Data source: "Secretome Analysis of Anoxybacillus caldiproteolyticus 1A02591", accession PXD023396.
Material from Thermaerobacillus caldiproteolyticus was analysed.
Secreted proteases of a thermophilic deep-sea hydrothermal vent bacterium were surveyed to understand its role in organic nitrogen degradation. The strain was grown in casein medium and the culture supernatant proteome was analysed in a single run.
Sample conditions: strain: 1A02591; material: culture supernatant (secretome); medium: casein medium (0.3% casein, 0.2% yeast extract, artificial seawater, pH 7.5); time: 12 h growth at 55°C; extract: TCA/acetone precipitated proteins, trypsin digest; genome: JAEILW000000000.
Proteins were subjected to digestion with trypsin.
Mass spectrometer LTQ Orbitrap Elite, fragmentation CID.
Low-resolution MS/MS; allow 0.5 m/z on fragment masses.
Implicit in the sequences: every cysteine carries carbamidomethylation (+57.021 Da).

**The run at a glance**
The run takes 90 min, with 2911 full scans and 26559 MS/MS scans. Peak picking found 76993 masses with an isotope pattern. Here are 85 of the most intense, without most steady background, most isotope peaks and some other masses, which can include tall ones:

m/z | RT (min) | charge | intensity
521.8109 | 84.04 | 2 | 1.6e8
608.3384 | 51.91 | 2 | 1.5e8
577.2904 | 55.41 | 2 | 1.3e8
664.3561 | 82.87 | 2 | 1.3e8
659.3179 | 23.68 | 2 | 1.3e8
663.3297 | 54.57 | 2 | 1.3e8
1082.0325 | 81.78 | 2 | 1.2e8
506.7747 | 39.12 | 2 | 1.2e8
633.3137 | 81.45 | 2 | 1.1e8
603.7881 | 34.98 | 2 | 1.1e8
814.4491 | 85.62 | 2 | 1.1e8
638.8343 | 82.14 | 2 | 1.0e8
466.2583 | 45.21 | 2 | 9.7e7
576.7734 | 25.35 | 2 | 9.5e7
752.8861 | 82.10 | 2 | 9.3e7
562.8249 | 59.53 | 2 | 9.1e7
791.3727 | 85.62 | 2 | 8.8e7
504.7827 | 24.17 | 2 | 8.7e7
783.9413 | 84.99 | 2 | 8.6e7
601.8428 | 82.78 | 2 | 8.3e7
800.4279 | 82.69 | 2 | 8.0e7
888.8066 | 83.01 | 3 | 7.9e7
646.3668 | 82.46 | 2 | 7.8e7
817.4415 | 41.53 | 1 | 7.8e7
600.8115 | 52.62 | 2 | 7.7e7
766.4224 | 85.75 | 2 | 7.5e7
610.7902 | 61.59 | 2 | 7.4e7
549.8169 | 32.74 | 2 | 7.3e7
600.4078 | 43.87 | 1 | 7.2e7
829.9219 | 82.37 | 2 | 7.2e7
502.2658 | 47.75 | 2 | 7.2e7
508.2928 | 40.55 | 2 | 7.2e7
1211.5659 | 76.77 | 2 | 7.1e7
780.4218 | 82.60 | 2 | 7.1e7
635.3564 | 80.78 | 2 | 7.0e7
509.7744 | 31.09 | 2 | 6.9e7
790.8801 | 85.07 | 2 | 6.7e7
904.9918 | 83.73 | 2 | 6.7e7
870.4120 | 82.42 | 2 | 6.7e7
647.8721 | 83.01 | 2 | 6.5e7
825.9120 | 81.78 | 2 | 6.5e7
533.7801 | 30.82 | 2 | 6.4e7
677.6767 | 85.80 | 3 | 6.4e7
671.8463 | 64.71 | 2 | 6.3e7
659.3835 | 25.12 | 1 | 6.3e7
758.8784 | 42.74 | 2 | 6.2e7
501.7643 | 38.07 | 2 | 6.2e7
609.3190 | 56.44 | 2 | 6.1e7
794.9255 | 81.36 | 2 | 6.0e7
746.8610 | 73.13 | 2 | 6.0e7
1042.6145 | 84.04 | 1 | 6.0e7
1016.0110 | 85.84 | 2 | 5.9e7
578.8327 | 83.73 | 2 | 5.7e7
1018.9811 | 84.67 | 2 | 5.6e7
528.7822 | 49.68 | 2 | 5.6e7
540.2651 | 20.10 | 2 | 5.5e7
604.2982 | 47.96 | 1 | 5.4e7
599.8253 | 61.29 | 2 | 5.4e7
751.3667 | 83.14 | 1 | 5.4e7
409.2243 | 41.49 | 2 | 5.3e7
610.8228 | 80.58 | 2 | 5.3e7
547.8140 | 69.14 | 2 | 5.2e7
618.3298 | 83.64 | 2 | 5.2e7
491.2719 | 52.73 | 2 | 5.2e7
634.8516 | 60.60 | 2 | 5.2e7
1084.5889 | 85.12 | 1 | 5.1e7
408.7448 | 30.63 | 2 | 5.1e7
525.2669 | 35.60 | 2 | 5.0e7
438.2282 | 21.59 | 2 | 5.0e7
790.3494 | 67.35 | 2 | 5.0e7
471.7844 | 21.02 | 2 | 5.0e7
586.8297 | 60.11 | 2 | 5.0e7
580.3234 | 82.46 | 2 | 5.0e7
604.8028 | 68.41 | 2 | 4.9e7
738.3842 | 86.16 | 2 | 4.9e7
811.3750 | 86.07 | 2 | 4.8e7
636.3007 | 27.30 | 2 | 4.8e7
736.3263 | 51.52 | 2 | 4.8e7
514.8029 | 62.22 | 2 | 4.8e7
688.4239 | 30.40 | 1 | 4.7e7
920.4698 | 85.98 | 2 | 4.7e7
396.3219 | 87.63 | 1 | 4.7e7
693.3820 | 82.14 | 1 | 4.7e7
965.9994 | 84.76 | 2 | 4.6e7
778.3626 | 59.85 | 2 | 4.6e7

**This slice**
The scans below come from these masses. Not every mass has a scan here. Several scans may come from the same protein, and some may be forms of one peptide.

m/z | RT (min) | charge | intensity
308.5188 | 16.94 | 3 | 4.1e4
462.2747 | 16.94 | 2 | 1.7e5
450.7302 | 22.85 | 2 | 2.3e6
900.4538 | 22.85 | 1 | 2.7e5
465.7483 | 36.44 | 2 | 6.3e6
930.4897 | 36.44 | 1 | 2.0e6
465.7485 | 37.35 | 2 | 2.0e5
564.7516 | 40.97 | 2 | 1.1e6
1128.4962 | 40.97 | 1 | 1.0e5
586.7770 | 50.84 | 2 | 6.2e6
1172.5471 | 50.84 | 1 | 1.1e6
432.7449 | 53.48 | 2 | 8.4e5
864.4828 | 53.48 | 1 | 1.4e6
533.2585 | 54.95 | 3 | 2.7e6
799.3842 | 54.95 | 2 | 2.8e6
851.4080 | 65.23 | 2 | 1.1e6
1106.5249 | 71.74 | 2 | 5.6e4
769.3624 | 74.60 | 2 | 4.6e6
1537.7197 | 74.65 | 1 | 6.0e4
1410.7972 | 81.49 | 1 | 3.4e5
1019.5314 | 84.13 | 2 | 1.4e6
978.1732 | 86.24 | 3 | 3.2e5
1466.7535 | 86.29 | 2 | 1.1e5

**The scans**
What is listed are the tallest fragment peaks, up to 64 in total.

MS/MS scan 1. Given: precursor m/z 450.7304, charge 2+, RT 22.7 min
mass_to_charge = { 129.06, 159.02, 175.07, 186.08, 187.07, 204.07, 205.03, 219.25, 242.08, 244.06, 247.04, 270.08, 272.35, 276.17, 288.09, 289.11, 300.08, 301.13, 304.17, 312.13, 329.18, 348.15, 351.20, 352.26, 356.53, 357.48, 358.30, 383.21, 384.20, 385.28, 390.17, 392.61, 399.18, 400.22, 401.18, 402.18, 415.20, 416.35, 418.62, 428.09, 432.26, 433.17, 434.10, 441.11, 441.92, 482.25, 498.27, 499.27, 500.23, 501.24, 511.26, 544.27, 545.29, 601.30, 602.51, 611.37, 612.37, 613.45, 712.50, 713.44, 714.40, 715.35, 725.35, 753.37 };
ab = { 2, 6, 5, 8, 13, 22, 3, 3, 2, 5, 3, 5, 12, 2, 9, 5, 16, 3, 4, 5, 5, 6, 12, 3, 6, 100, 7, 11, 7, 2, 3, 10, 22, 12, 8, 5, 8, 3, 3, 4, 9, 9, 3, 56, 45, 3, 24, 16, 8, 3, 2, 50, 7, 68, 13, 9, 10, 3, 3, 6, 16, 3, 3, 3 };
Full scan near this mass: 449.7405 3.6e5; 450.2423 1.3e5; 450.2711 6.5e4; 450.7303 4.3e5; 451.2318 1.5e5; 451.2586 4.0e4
Candidate peptides:
1. GEIGPGTNR (0.99)
Protein: Phosphoglucomutase (HNR31_001492, A0A7W0BZR6, Thermaerobacillus caldiproteolyticus)
Assignments: a2 (159.02), y1 (175.07), b2 (187.07), b3 (300.08), a4 (329.18), y7++ (357.48), y3 (390.17), b6 (511.26), y5 (544.27), y5 M+1 (545.29), y6 (601.30), b7 (612.37), b7 M+1 (613.45), y7 (714.40), y7 M+1 (715.35)

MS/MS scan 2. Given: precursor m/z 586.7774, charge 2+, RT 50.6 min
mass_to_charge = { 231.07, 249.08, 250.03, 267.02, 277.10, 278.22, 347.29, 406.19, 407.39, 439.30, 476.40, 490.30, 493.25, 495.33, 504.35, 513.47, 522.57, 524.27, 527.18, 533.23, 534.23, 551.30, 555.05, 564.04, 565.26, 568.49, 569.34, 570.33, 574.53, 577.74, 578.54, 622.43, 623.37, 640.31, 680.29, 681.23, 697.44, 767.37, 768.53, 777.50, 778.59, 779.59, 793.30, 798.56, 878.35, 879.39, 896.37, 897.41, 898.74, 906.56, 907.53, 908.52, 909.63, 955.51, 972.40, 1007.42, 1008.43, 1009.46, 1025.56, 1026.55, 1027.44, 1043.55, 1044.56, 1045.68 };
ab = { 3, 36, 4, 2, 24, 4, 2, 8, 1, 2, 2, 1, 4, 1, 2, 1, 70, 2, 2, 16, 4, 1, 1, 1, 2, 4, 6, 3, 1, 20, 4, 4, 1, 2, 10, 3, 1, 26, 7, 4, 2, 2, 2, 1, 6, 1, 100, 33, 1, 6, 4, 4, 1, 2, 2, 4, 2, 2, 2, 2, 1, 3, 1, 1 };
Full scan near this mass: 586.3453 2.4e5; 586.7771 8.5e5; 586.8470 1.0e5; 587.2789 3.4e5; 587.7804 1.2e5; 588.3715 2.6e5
Candidate peptides:
1. YIESFGEEAK (0.99)
Protein: Phosphoglucomutase (HNR31_001492, A0A7W0BZR6, Thermaerobacillus caldiproteolyticus)
Assignments: a2 (249.08), b2 (277.10), b3 (406.19), b4 (493.25), y5 (533.23), y5 M+1 (534.23), prec-H2O++ (577.74), b5 (640.31), y6 (680.29), y6 M+1 (681.23), y7 (767.37), y7 M+1 (768.53), y8-H2O (878.35), y8 (896.37), y8 M+1 (897.41), b8 (955.51), y9 (1009.46), b9 (1026.55), b9 M+1 (1027.44)

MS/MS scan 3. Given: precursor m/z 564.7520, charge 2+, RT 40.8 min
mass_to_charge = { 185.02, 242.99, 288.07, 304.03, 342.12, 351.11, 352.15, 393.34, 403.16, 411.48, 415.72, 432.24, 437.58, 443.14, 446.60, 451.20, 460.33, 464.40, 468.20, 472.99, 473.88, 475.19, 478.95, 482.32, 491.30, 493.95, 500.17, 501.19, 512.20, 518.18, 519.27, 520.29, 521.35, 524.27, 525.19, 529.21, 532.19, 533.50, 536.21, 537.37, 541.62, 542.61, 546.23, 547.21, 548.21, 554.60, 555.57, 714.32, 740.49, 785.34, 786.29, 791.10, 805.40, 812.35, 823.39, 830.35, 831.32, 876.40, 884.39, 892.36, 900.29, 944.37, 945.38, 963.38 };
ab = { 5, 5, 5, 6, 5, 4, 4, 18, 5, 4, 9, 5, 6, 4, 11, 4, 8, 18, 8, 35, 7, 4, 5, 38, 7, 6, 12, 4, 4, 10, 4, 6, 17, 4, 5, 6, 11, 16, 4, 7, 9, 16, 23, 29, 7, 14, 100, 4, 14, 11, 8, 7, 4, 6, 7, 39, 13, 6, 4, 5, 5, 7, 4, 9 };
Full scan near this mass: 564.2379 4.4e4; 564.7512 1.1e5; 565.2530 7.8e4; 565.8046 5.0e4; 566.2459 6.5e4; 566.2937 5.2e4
Candidate peptides:
1. SPNPEEHTAF (0.99)
Protein: Phosphoglucomutase (HNR31_001492, A0A7W0BZR6, Thermaerobacillus caldiproteolyticus)
Assignments: b2 (185.02), y7++ (415.72), y8++ (472.99), y4 (475.19), b9++ (482.32), y9++ (521.35), b5 (525.19), prec-H2O++ (555.57), y7-H2O (812.35), y7 (830.35), y7 M+1 (831.32), b8 (892.36), y8 (944.37), b9 (963.38)

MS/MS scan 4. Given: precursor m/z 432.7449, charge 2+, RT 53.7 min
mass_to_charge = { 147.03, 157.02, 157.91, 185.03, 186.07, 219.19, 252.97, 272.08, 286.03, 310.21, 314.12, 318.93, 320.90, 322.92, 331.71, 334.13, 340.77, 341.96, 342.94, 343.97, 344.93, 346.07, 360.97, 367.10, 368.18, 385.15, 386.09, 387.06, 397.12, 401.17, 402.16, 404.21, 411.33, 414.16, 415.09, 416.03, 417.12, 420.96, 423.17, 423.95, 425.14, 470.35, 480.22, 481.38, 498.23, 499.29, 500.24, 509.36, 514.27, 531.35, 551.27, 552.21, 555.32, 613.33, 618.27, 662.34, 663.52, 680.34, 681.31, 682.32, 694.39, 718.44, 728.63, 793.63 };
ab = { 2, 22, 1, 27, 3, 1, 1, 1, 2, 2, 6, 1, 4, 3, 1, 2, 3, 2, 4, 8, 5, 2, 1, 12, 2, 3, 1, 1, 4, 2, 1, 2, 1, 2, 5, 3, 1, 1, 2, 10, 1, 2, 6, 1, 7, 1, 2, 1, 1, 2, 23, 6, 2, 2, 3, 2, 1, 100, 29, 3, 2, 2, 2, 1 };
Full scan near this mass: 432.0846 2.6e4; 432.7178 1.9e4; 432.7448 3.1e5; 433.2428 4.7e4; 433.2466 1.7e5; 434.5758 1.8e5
Candidate peptides:
1. ALEALGYK (0.99)
Protein: Phosphoglucomutase (HNR31_001492, A0A7W0BZR6, Thermaerobacillus caldiproteolyticus)
Assignments: y1 (147.03), a2 (157.02), b2 (185.03), a3 (286.03), b3 (314.12), y6++ (340.77), y3 (367.10), y3 M+1 (368.18), b4 (385.15), b4 M+1 (386.09), y7++ (397.12), prec-H2O++ (423.95), b5 (498.23), b5 M+1 (499.29), y5 (551.27), y5 M+1 (552.21), b6 (555.32), y6 (680.34), y6 M+1 (681.31), b7 (718.44)

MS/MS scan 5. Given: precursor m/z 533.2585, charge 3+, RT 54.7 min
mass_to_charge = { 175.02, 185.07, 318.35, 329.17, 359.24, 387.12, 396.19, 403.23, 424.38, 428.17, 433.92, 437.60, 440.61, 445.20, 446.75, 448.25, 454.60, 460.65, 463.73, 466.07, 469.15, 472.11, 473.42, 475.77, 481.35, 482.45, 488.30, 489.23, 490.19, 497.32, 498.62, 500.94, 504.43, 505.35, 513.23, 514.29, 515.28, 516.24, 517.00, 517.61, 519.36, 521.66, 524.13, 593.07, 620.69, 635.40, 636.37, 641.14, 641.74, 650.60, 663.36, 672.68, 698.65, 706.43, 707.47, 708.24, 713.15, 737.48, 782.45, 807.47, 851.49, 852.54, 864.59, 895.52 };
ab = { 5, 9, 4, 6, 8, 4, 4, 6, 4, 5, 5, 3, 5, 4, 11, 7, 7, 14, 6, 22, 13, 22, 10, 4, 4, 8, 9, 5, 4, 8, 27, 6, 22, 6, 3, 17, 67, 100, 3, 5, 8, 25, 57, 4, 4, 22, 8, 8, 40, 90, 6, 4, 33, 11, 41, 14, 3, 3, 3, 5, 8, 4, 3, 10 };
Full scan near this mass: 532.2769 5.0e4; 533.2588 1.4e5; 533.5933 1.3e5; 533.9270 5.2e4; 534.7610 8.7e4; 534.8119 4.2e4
Compared with scan 3, this peptide measures about 469.26 Da heavier. The peaks in common include scan 3's b2. Moved by the same mass, divided by the ion's charge: that scan's y7++ to 650.60 (y11++ here), y8++ to 707.47 (y12++ here).
Candidate peptides:
1. SPNPEEHTAFELAR (0.99)
Protein: Phosphoglucomutase (HNR31_001492, A0A7W0BZR6, Thermaerobacillus caldiproteolyticus)
Assignments: b2 (185.07), y3 (359.24), b8++ (446.75), y4 (488.30), y13+++ (504.43), y5 (635.40), y5 M+1 (636.37), y11++ (650.60), y6 (706.43), y12++ (707.47), y7 (807.47)

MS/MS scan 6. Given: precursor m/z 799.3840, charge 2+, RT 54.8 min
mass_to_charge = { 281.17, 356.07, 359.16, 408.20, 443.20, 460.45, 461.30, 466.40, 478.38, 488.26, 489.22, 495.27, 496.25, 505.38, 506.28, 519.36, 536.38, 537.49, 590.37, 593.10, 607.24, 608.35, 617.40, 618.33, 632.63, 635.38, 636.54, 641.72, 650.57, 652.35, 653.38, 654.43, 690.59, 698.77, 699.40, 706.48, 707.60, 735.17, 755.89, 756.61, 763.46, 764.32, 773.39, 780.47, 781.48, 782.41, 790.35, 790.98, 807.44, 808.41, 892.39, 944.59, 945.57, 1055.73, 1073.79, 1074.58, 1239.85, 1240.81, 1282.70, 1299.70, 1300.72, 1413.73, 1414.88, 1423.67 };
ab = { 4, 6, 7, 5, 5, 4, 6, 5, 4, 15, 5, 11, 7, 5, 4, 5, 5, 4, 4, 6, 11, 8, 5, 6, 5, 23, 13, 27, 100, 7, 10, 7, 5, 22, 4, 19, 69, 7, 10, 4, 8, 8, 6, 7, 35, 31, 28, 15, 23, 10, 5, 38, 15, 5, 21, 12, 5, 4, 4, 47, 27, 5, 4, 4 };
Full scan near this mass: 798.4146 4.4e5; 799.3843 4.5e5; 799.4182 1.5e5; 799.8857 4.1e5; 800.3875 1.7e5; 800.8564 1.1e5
Same neutral mass as scan 5, in a different charge state and at about the same time. Recurring here: scan 5's y3, y4, y5, y6, y7, y11++ and y12++.
Candidate peptides:
1. SPNPEEHTAFELAR (0.99)
Protein: Phosphoglucomutase (HNR31_001492, A0A7W0BZR6, Thermaerobacillus caldiproteolyticus)
Assignments: b3-H2O (281.17), y3 (359.16), y4 (488.26), y4 M+1 (489.22), y5-H2O (617.40), y5-NH3 (618.33), y5 (635.38), y11++ (650.57), y6 (706.48), y12++ (707.60), y13++ (755.89), a7 (763.46), b7-H2O (773.39), y7 (807.44), y7 M+1 (808.41), b8 (892.39), y8 (944.59), y8 M+1 (945.57), y11-NH3 (1282.70), y11 (1299.70), y11 M+1 (1300.72), y12 (1413.73), y12 M+1 (1414.88), b13 (1423.67)

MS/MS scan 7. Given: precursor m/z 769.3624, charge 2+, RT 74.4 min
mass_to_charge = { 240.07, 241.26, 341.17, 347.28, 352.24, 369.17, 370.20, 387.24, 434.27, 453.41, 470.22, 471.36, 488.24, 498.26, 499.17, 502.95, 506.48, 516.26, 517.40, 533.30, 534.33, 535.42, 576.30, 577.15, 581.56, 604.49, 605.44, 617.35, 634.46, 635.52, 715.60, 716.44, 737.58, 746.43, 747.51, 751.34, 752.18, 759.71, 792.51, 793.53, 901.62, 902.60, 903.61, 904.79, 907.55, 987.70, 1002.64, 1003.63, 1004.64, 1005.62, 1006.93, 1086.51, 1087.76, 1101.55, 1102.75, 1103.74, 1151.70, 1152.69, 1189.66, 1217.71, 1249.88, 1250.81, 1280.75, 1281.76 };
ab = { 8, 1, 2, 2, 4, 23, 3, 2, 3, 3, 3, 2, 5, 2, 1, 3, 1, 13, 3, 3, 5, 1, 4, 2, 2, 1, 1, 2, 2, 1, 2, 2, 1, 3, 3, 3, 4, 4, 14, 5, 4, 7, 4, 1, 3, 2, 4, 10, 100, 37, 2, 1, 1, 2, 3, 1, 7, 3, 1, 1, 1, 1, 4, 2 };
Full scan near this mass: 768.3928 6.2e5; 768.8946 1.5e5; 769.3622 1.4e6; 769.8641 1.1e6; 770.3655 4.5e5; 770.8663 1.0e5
Candidate peptides:
1. EQEFPDPNFSTVK (0.99)
Protein: Phosphoglucomutase (HNR31_001492, A0A7W0BZR6, Thermaerobacillus caldiproteolyticus)
Assignments: b2-H2O (240.07), b3-H2O (369.17), b3 (387.24), y4 (434.27), y9++ (502.95), b4-H2O (516.26), b4 (534.33), b4 M+1 (535.42), y10++ (576.30), y5 (581.56), b6 (746.43), y7 (792.51), y7 M+1 (793.53), y8 (907.55), y9 (1004.64), y9 M+1 (1005.62), y10 (1151.70), y10 M+1 (1152.69), y11 (1280.75), y11 M+1 (1281.76)

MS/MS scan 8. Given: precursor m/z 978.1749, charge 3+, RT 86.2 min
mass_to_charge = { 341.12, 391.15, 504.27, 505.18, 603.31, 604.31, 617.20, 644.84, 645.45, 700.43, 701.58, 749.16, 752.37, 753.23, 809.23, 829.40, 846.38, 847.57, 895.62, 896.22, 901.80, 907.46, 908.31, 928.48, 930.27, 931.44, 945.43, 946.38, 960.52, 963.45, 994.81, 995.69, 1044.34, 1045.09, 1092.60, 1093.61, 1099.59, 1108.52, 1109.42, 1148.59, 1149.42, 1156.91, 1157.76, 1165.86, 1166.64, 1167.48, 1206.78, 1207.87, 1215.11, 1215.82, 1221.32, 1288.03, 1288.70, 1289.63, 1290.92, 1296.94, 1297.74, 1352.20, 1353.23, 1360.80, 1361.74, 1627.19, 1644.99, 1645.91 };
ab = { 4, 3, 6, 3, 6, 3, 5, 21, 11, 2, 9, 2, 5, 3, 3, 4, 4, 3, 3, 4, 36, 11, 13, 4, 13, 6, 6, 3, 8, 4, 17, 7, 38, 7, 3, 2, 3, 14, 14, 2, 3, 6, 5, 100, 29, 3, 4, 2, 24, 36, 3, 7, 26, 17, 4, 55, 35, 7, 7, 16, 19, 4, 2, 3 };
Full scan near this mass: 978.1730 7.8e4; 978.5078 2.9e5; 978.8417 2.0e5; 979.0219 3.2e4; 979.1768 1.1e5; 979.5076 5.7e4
Candidate peptides:
1. VIQYVNEVENELTIPVEEESTLKEK (0.99)
Protein: Phosphoglucomutase (HNR31_001492, A0A7W0BZR6, Thermaerobacillus caldiproteolyticus)
Assignments: b3 (341.12), b4 (504.27), b5 (603.31), b5 M+1 (604.31), y11++ (644.84), b6-NH3 (700.43), y12++ (701.58), b7-NH3 (829.40), b7 (846.38), y23-H2O+++ or y23-NH3+++ (901.80), y23+++ (907.46), b8-NH3 (928.48), y16++ (930.27), y8 (963.45), y17++ (994.81), y18++ (1044.34), y9 (1092.60), y9 M+1 (1093.61), y19-H2O++ (1099.59), y19++ (1108.52), y20++ (1165.86), y21++ (1215.11), y11 (1288.70), y11 M+1 (1289.63), y22++ (1296.94), y23++ (1360.80), b14 (1644.99), b14 M+1 (1645.91)

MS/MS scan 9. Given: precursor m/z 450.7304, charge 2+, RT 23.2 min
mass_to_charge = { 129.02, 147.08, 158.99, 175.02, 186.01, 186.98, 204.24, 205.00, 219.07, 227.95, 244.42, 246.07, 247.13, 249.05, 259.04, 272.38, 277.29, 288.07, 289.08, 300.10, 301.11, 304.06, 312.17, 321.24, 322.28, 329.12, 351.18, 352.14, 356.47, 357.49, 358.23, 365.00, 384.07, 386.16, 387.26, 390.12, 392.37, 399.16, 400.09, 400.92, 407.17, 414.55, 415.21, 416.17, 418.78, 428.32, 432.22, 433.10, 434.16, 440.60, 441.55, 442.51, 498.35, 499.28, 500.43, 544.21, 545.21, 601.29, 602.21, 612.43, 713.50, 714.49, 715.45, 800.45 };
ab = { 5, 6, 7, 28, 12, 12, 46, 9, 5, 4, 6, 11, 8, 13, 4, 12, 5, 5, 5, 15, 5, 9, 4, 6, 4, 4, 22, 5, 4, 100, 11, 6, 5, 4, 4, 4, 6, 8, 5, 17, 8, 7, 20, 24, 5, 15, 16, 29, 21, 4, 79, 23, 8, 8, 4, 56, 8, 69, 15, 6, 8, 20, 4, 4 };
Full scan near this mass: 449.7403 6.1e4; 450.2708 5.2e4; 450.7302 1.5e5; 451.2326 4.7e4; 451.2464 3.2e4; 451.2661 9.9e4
The same precursor as scan 1. The peaks in common include scan 1's b2, b3, y1, y3, y5, y6 and y7++.
Candidate peptides:
1. GEIGPGTNR (0.99)
Protein: Phosphoglucomutase (HNR31_001492, A0A7W0BZR6, Thermaerobacillus caldiproteolyticus)
Assignments: a2 (158.99), y1 (175.02), b2 (186.98), y2 (289.08), b3 (300.10), a4 (329.12), y7++ (357.49), y3 (390.12), prec-H2O++ (441.55), y5 (544.21), y5 M+1 (545.21), y6 (601.29), y6 M+1 (602.21)

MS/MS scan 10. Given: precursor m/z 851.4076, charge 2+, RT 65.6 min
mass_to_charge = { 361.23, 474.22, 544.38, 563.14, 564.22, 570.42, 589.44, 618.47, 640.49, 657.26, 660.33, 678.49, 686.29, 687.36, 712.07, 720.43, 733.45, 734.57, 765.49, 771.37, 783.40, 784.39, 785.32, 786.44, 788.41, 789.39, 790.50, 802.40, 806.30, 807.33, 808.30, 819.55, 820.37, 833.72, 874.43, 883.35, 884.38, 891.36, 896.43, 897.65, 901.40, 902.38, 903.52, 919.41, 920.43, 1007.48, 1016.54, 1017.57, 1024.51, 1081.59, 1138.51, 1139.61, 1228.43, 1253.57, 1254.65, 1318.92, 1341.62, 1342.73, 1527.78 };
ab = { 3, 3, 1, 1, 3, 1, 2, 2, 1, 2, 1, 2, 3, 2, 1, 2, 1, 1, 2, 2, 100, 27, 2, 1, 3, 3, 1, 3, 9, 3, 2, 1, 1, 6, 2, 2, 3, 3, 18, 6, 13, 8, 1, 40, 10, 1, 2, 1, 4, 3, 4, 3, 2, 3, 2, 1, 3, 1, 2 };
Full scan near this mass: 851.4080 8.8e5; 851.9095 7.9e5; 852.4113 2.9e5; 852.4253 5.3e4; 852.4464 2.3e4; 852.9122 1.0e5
Candidate peptides:
1. VYGEDGGQLPPDIADR (0.99)
Protein: Phosphoglucomutase (HNR31_001492, A0A7W0BZR6, Thermaerobacillus caldiproteolyticus)
Assignments: y3 (361.23), y4 (474.22), b5 (564.22), y12-H2O++ (618.47), y6 (686.29), y14++ (720.43), y7 (783.40), y7 M+1 (784.39), b8-H2O (788.41), b8-NH3 (789.39), b8-NH3 M+1 (790.50), b8 (806.30), b8 M+1 (807.33), a9 (891.36), y8 (896.43), b9-H2O (901.40), b9 (919.41), b9 M+1 (920.43), b10 (1016.54), b10 M+1 (1017.57), y9 (1024.51), y10 (1081.59), y11 (1138.51), y11 M+1 (1139.61), y12 (1253.57), y12 M+1 (1254.65), b13 (1341.62), b13 M+1 (1342.73)

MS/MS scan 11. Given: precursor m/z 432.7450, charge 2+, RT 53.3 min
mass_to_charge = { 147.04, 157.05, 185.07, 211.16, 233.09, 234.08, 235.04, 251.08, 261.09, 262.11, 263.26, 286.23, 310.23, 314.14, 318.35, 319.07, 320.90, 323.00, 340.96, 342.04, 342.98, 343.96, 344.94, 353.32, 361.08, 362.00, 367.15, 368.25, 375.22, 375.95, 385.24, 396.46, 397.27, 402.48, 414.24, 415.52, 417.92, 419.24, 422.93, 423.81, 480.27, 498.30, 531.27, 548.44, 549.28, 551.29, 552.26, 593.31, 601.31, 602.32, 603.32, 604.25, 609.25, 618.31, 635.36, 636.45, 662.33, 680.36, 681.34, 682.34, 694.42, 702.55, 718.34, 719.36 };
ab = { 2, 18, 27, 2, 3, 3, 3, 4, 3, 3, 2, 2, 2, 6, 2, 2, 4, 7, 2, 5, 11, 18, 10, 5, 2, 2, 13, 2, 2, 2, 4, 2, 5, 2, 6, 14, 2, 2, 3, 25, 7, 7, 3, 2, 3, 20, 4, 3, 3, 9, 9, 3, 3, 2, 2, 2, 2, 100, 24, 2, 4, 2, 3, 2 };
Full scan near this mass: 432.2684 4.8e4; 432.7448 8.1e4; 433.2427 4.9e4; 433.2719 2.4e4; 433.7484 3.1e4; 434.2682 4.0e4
The same precursor as scan 4 and at about the same time. Shared peaks include that scan's b3, b4, b5, b7, y1, y3, y5 and y6.
Candidate peptides:
1. ALEALGYK (0.99)
Protein: Phosphoglucomutase (HNR31_001492, A0A7W0BZR6, Thermaerobacillus caldiproteolyticus)
Assignments: y1 (147.04), a2 (157.05), b2 (185.07), y2 (310.23), b3 (314.14), y3 (367.15), y3 M+1 (368.25), b4 (385.24), prec-H2O++ (423.81), b5 (498.30), y5 (551.29), y5 M+1 (552.26), y6-H2O (662.33), y6 (680.36), y6 M+1 (681.34), b7 (718.34)

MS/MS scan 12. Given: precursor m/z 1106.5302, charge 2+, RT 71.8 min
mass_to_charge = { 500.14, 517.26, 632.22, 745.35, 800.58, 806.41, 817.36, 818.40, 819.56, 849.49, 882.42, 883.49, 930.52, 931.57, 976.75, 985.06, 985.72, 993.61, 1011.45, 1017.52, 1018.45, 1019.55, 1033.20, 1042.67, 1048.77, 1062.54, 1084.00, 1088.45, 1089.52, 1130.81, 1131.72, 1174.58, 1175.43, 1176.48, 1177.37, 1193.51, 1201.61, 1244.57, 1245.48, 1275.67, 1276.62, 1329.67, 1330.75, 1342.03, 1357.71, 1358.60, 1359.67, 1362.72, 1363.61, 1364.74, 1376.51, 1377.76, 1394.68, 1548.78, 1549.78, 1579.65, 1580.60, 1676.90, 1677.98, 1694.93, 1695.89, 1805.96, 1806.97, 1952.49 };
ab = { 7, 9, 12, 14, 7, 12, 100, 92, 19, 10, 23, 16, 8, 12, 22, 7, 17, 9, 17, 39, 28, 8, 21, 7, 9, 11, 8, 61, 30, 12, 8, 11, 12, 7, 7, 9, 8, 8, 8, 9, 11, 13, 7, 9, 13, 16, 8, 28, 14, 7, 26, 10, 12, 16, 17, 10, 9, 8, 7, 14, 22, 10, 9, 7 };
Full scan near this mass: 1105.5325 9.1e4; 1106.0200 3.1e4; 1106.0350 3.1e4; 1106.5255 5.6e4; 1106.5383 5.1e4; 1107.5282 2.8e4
Candidate peptides:
1. NKYEQWSTYEHLDQELK picked at isotope +1 (0.90)
Protein: Phosphoglucomutase (HNR31_001492, A0A7W0BZR6, Thermaerobacillus caldiproteolyticus)
Assignments: y4-NH3 (500.14), y4 or b4-H2O (517.26), y5 (632.22), y6 (745.35), b6 (849.49), y7 (882.42), y7 M+1 (883.49), y15++ (985.06), y8-H2O (993.61), y8 (1011.45), b16++ (1033.20), y9 (1174.58), y10 (1275.67), b10 (1329.67), b10 M+1 (1330.75), y11 (1362.72), y11 M+1 (1363.61), y12 (1548.78), y12 M+1 (1549.78), b12 (1579.65), b12 M+1 (1580.60), b13 (1694.93), y14 (1805.96), y14 M+1 (1806.97)

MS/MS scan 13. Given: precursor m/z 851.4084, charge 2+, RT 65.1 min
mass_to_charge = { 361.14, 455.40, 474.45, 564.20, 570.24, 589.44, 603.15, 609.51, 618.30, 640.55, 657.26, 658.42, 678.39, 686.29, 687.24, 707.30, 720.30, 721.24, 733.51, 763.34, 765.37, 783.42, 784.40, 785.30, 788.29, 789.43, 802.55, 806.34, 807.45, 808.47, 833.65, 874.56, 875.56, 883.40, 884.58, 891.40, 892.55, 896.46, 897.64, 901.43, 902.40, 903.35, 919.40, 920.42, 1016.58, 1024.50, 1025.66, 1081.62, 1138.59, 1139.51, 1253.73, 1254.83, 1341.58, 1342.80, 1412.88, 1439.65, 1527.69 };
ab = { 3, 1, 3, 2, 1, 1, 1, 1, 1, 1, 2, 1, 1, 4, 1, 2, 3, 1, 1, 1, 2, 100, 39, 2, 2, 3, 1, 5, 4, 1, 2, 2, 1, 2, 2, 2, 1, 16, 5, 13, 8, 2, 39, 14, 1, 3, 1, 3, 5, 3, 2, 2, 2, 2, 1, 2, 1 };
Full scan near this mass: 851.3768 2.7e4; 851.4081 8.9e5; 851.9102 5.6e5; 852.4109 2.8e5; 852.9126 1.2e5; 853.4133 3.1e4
Same precursor as scan 10. The peaks in common include scan 10's y4, y6, y7, y8, y9, y10, y11 and y14++.
Candidate peptides:
1. VYGEDGGQLPPDIADR (0.99)
Protein: Phosphoglucomutase (HNR31_001492, A0A7W0BZR6, Thermaerobacillus caldiproteolyticus)
Assignments: y3 (361.14), y4 (474.45), y6 (686.29), y6 M+1 (687.24), y14++ (720.30), y7 (783.42), y7 M+1 (784.40), b8-H2O (788.29), b8-NH3 (789.43), b8 (806.34), a9 (891.40), y8 (896.46), y8 M+1 (897.64), b9-H2O (901.43), b9 (919.40), b9 M+1 (920.42), y9 (1024.50), y9 M+1 (1025.66), y10 (1081.62), y11 (1138.59), y11 M+1 (1139.51), b13 (1341.58), b15 (1527.69)

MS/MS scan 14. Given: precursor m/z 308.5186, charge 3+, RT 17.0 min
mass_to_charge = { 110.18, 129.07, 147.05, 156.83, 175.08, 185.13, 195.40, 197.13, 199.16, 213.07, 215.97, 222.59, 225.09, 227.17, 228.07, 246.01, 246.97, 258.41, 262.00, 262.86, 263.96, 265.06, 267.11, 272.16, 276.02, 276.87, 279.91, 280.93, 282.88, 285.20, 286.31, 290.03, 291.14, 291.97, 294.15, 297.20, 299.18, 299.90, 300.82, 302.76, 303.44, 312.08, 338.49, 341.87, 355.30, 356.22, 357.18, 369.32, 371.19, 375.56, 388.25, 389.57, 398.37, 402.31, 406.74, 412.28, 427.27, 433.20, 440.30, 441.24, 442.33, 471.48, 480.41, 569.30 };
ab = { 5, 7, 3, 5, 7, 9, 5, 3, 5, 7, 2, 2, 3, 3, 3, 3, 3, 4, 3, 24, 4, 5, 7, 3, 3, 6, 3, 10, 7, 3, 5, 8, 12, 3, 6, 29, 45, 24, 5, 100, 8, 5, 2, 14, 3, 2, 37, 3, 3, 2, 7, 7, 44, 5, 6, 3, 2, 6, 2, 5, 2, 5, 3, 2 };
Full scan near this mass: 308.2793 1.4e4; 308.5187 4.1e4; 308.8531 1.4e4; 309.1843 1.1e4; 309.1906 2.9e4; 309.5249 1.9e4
Candidate peptides:
1. KLLQEHR (0.90)
Protein: Phosphoglucomutase (HNR31_001492, A0A7W0BZR6, Thermaerobacillus caldiproteolyticus)
Assignments: y1 (175.08), prec-H2O+++ (302.76), y2 (312.08), y5++ (341.87), b3 (355.30), y6++ (398.37), y3 (441.24), y4 (569.30)

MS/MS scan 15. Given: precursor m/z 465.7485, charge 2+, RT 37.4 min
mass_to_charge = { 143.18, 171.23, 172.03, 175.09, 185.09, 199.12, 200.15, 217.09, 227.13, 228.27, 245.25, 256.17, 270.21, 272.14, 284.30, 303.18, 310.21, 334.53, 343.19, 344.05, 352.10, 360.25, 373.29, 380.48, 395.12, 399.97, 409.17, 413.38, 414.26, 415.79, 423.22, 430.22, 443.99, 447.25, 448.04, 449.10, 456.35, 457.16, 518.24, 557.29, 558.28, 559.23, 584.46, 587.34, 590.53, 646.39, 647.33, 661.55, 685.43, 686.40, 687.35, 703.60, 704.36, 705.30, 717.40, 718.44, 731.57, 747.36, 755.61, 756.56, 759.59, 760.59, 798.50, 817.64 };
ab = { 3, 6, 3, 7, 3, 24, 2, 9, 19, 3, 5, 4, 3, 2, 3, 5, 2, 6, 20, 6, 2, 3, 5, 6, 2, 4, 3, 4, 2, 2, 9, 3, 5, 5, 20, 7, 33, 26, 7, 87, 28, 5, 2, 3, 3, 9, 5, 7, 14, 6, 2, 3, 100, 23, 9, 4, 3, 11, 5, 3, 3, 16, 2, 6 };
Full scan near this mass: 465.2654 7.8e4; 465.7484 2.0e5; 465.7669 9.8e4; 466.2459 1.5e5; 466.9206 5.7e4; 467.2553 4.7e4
Candidate peptides:
1. IIGEEVDR (0.98)
Protein: Phosphoglucomutase (HNR31_001492, A0A7W0BZR6, Thermaerobacillus caldiproteolyticus)
Assignments: y1 (175.09), a2 (199.12), b2 (227.13), a3 (256.17), y2-H2O (272.14), b3 (284.30), b4-H2O (395.12), prec-H2O++ (456.35), y4 (518.24), y6 (704.36), y6 M+1 (705.30)

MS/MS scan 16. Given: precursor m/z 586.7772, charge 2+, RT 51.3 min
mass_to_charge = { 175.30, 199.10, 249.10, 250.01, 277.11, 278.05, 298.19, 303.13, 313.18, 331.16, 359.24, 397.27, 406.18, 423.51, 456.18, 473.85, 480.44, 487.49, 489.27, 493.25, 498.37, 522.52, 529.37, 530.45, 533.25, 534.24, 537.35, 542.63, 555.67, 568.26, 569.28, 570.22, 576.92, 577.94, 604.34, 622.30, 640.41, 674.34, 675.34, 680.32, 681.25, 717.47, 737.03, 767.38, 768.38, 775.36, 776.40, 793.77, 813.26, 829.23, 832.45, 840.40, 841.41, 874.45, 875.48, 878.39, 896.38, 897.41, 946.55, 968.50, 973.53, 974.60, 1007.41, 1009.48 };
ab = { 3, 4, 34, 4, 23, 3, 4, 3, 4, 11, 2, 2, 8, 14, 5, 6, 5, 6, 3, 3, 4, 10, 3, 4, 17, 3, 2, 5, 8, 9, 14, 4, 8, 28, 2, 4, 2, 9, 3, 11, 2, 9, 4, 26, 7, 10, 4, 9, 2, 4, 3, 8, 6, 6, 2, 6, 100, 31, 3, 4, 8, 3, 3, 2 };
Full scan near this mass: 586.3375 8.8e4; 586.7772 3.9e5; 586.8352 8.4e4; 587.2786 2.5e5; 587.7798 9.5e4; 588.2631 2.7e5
Same precursor as scan 2. Shared peaks include that scan's b3, b4, b5, y5, y6, y7, y8 and y9.
Candidate peptides:
1. YIESFGEEAK (0.99)
Protein: Phosphoglucomutase (HNR31_001492, A0A7W0BZR6, Thermaerobacillus caldiproteolyticus)
Assignments: a2 (249.10), b2 (277.11), b3 (406.18), b4 (493.25), y5 (533.25), y5 M+1 (534.24), prec-H2O++ (577.94), b5-H2O (622.30), b5 (640.41), y6 (680.32), y6 M+1 (681.25), y7 (767.38), y7 M+1 (768.38), y8-H2O (878.39), y8 (896.38), y8 M+1 (897.41), y9 (1009.48)

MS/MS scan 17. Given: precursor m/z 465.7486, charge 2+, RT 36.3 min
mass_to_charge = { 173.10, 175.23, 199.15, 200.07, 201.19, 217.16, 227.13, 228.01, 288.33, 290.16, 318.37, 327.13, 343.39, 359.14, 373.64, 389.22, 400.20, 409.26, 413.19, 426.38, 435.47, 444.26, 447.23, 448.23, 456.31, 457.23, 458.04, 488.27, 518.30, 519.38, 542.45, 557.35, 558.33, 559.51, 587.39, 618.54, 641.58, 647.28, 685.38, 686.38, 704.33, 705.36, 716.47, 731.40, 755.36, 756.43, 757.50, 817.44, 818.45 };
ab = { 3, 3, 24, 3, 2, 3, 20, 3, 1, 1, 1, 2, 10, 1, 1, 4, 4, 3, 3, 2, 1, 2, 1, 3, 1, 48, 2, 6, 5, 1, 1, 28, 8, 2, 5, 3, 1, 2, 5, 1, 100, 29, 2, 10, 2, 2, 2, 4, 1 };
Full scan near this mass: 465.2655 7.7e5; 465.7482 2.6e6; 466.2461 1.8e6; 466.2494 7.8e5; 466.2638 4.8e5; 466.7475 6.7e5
The same precursor as scan 15. Recurring here: that scan's b2, y1, y4 and y6.
Candidate peptides:
1. IIGEEVDR (0.99)
Protein: Phosphoglucomutase (HNR31_001492, A0A7W0BZR6, Thermaerobacillus caldiproteolyticus)
Assignments: y1 (175.23), a2 (199.15), b2 (227.13), y2 (290.16), y3 (389.22), y7++ (409.26), b4 (413.19), prec-H2O++ (457.23), y4 (518.30), y4 M+1 (519.38), y5 (647.28), y6 (704.33), y6 M+1 (705.36), b7 (756.43), y7 (817.44), y7 M+1 (818.45)

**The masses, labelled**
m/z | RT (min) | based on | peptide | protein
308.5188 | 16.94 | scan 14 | KLLQEHR | Phosphoglucomutase (A0A7W0BZR6)
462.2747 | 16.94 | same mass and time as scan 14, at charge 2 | KLLQEHR | Phosphoglucomutase (A0A7W0BZR6)
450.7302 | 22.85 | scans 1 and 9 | GEIGPGTNR | Phosphoglucomutase (A0A7W0BZR6)
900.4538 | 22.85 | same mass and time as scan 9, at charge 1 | GEIGPGTNR | Phosphoglucomutase (A0A7W0BZR6)
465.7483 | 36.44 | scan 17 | IIGEEVDR | Phosphoglucomutase (A0A7W0BZR6)
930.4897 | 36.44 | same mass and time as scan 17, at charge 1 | IIGEEVDR | Phosphoglucomutase (A0A7W0BZR6)
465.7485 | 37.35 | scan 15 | IIGEEVDR | Phosphoglucomutase (A0A7W0BZR6)
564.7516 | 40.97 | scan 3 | SPNPEEHTAF | Phosphoglucomutase (A0A7W0BZR6)
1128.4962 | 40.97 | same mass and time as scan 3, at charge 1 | SPNPEEHTAF | Phosphoglucomutase (A0A7W0BZR6)
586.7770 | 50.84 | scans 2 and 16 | YIESFGEEAK | Phosphoglucomutase (A0A7W0BZR6)
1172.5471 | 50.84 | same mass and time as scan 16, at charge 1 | YIESFGEEAK | Phosphoglucomutase (A0A7W0BZR6)
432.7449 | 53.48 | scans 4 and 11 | ALEALGYK | Phosphoglucomutase (A0A7W0BZR6)
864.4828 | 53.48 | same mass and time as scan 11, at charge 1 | ALEALGYK | Phosphoglucomutase (A0A7W0BZR6)
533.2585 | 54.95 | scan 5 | SPNPEEHTAFELAR | Phosphoglucomutase (A0A7W0BZR6)
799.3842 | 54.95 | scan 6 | SPNPEEHTAFELAR | Phosphoglucomutase (A0A7W0BZR6)
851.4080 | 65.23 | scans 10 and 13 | VYGEDGGQLPPDIADR | Phosphoglucomutase (A0A7W0BZR6)
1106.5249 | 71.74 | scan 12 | NKYEQWSTYEHLDQELK picked at isotope +1 | Phosphoglucomutase (A0A7W0BZR6)
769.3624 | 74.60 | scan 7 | EQEFPDPNFSTVK | Phosphoglucomutase (A0A7W0BZR6)
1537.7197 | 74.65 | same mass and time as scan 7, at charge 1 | EQEFPDPNFSTVK | Phosphoglucomutase (A0A7W0BZR6)
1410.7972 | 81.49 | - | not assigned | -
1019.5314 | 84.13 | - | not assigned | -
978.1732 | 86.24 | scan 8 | VIQYVNEVENELTIPVEEESTLKEK | Phosphoglucomutase (A0A7W0BZR6)
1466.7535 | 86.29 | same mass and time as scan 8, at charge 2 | VIQYVNEVENELTIPVEEESTLKEK | Phosphoglucomutase (A0A7W0BZR6)

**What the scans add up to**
- Scans 1, 2, 3, 4, 5, 6, 7, 8, 9, 10, 11, 12, 13, 14, 15, 16 and 17: 11 peptides of Phosphoglucomutase (HNR31_001492, A0A7W0BZR6, Thermaerobacillus caldiproteolyticus). These scans cover residues 5-28, 51-59, 75-84, 157-197, 202-209, 248-255 and 262-288 of its 583 residues.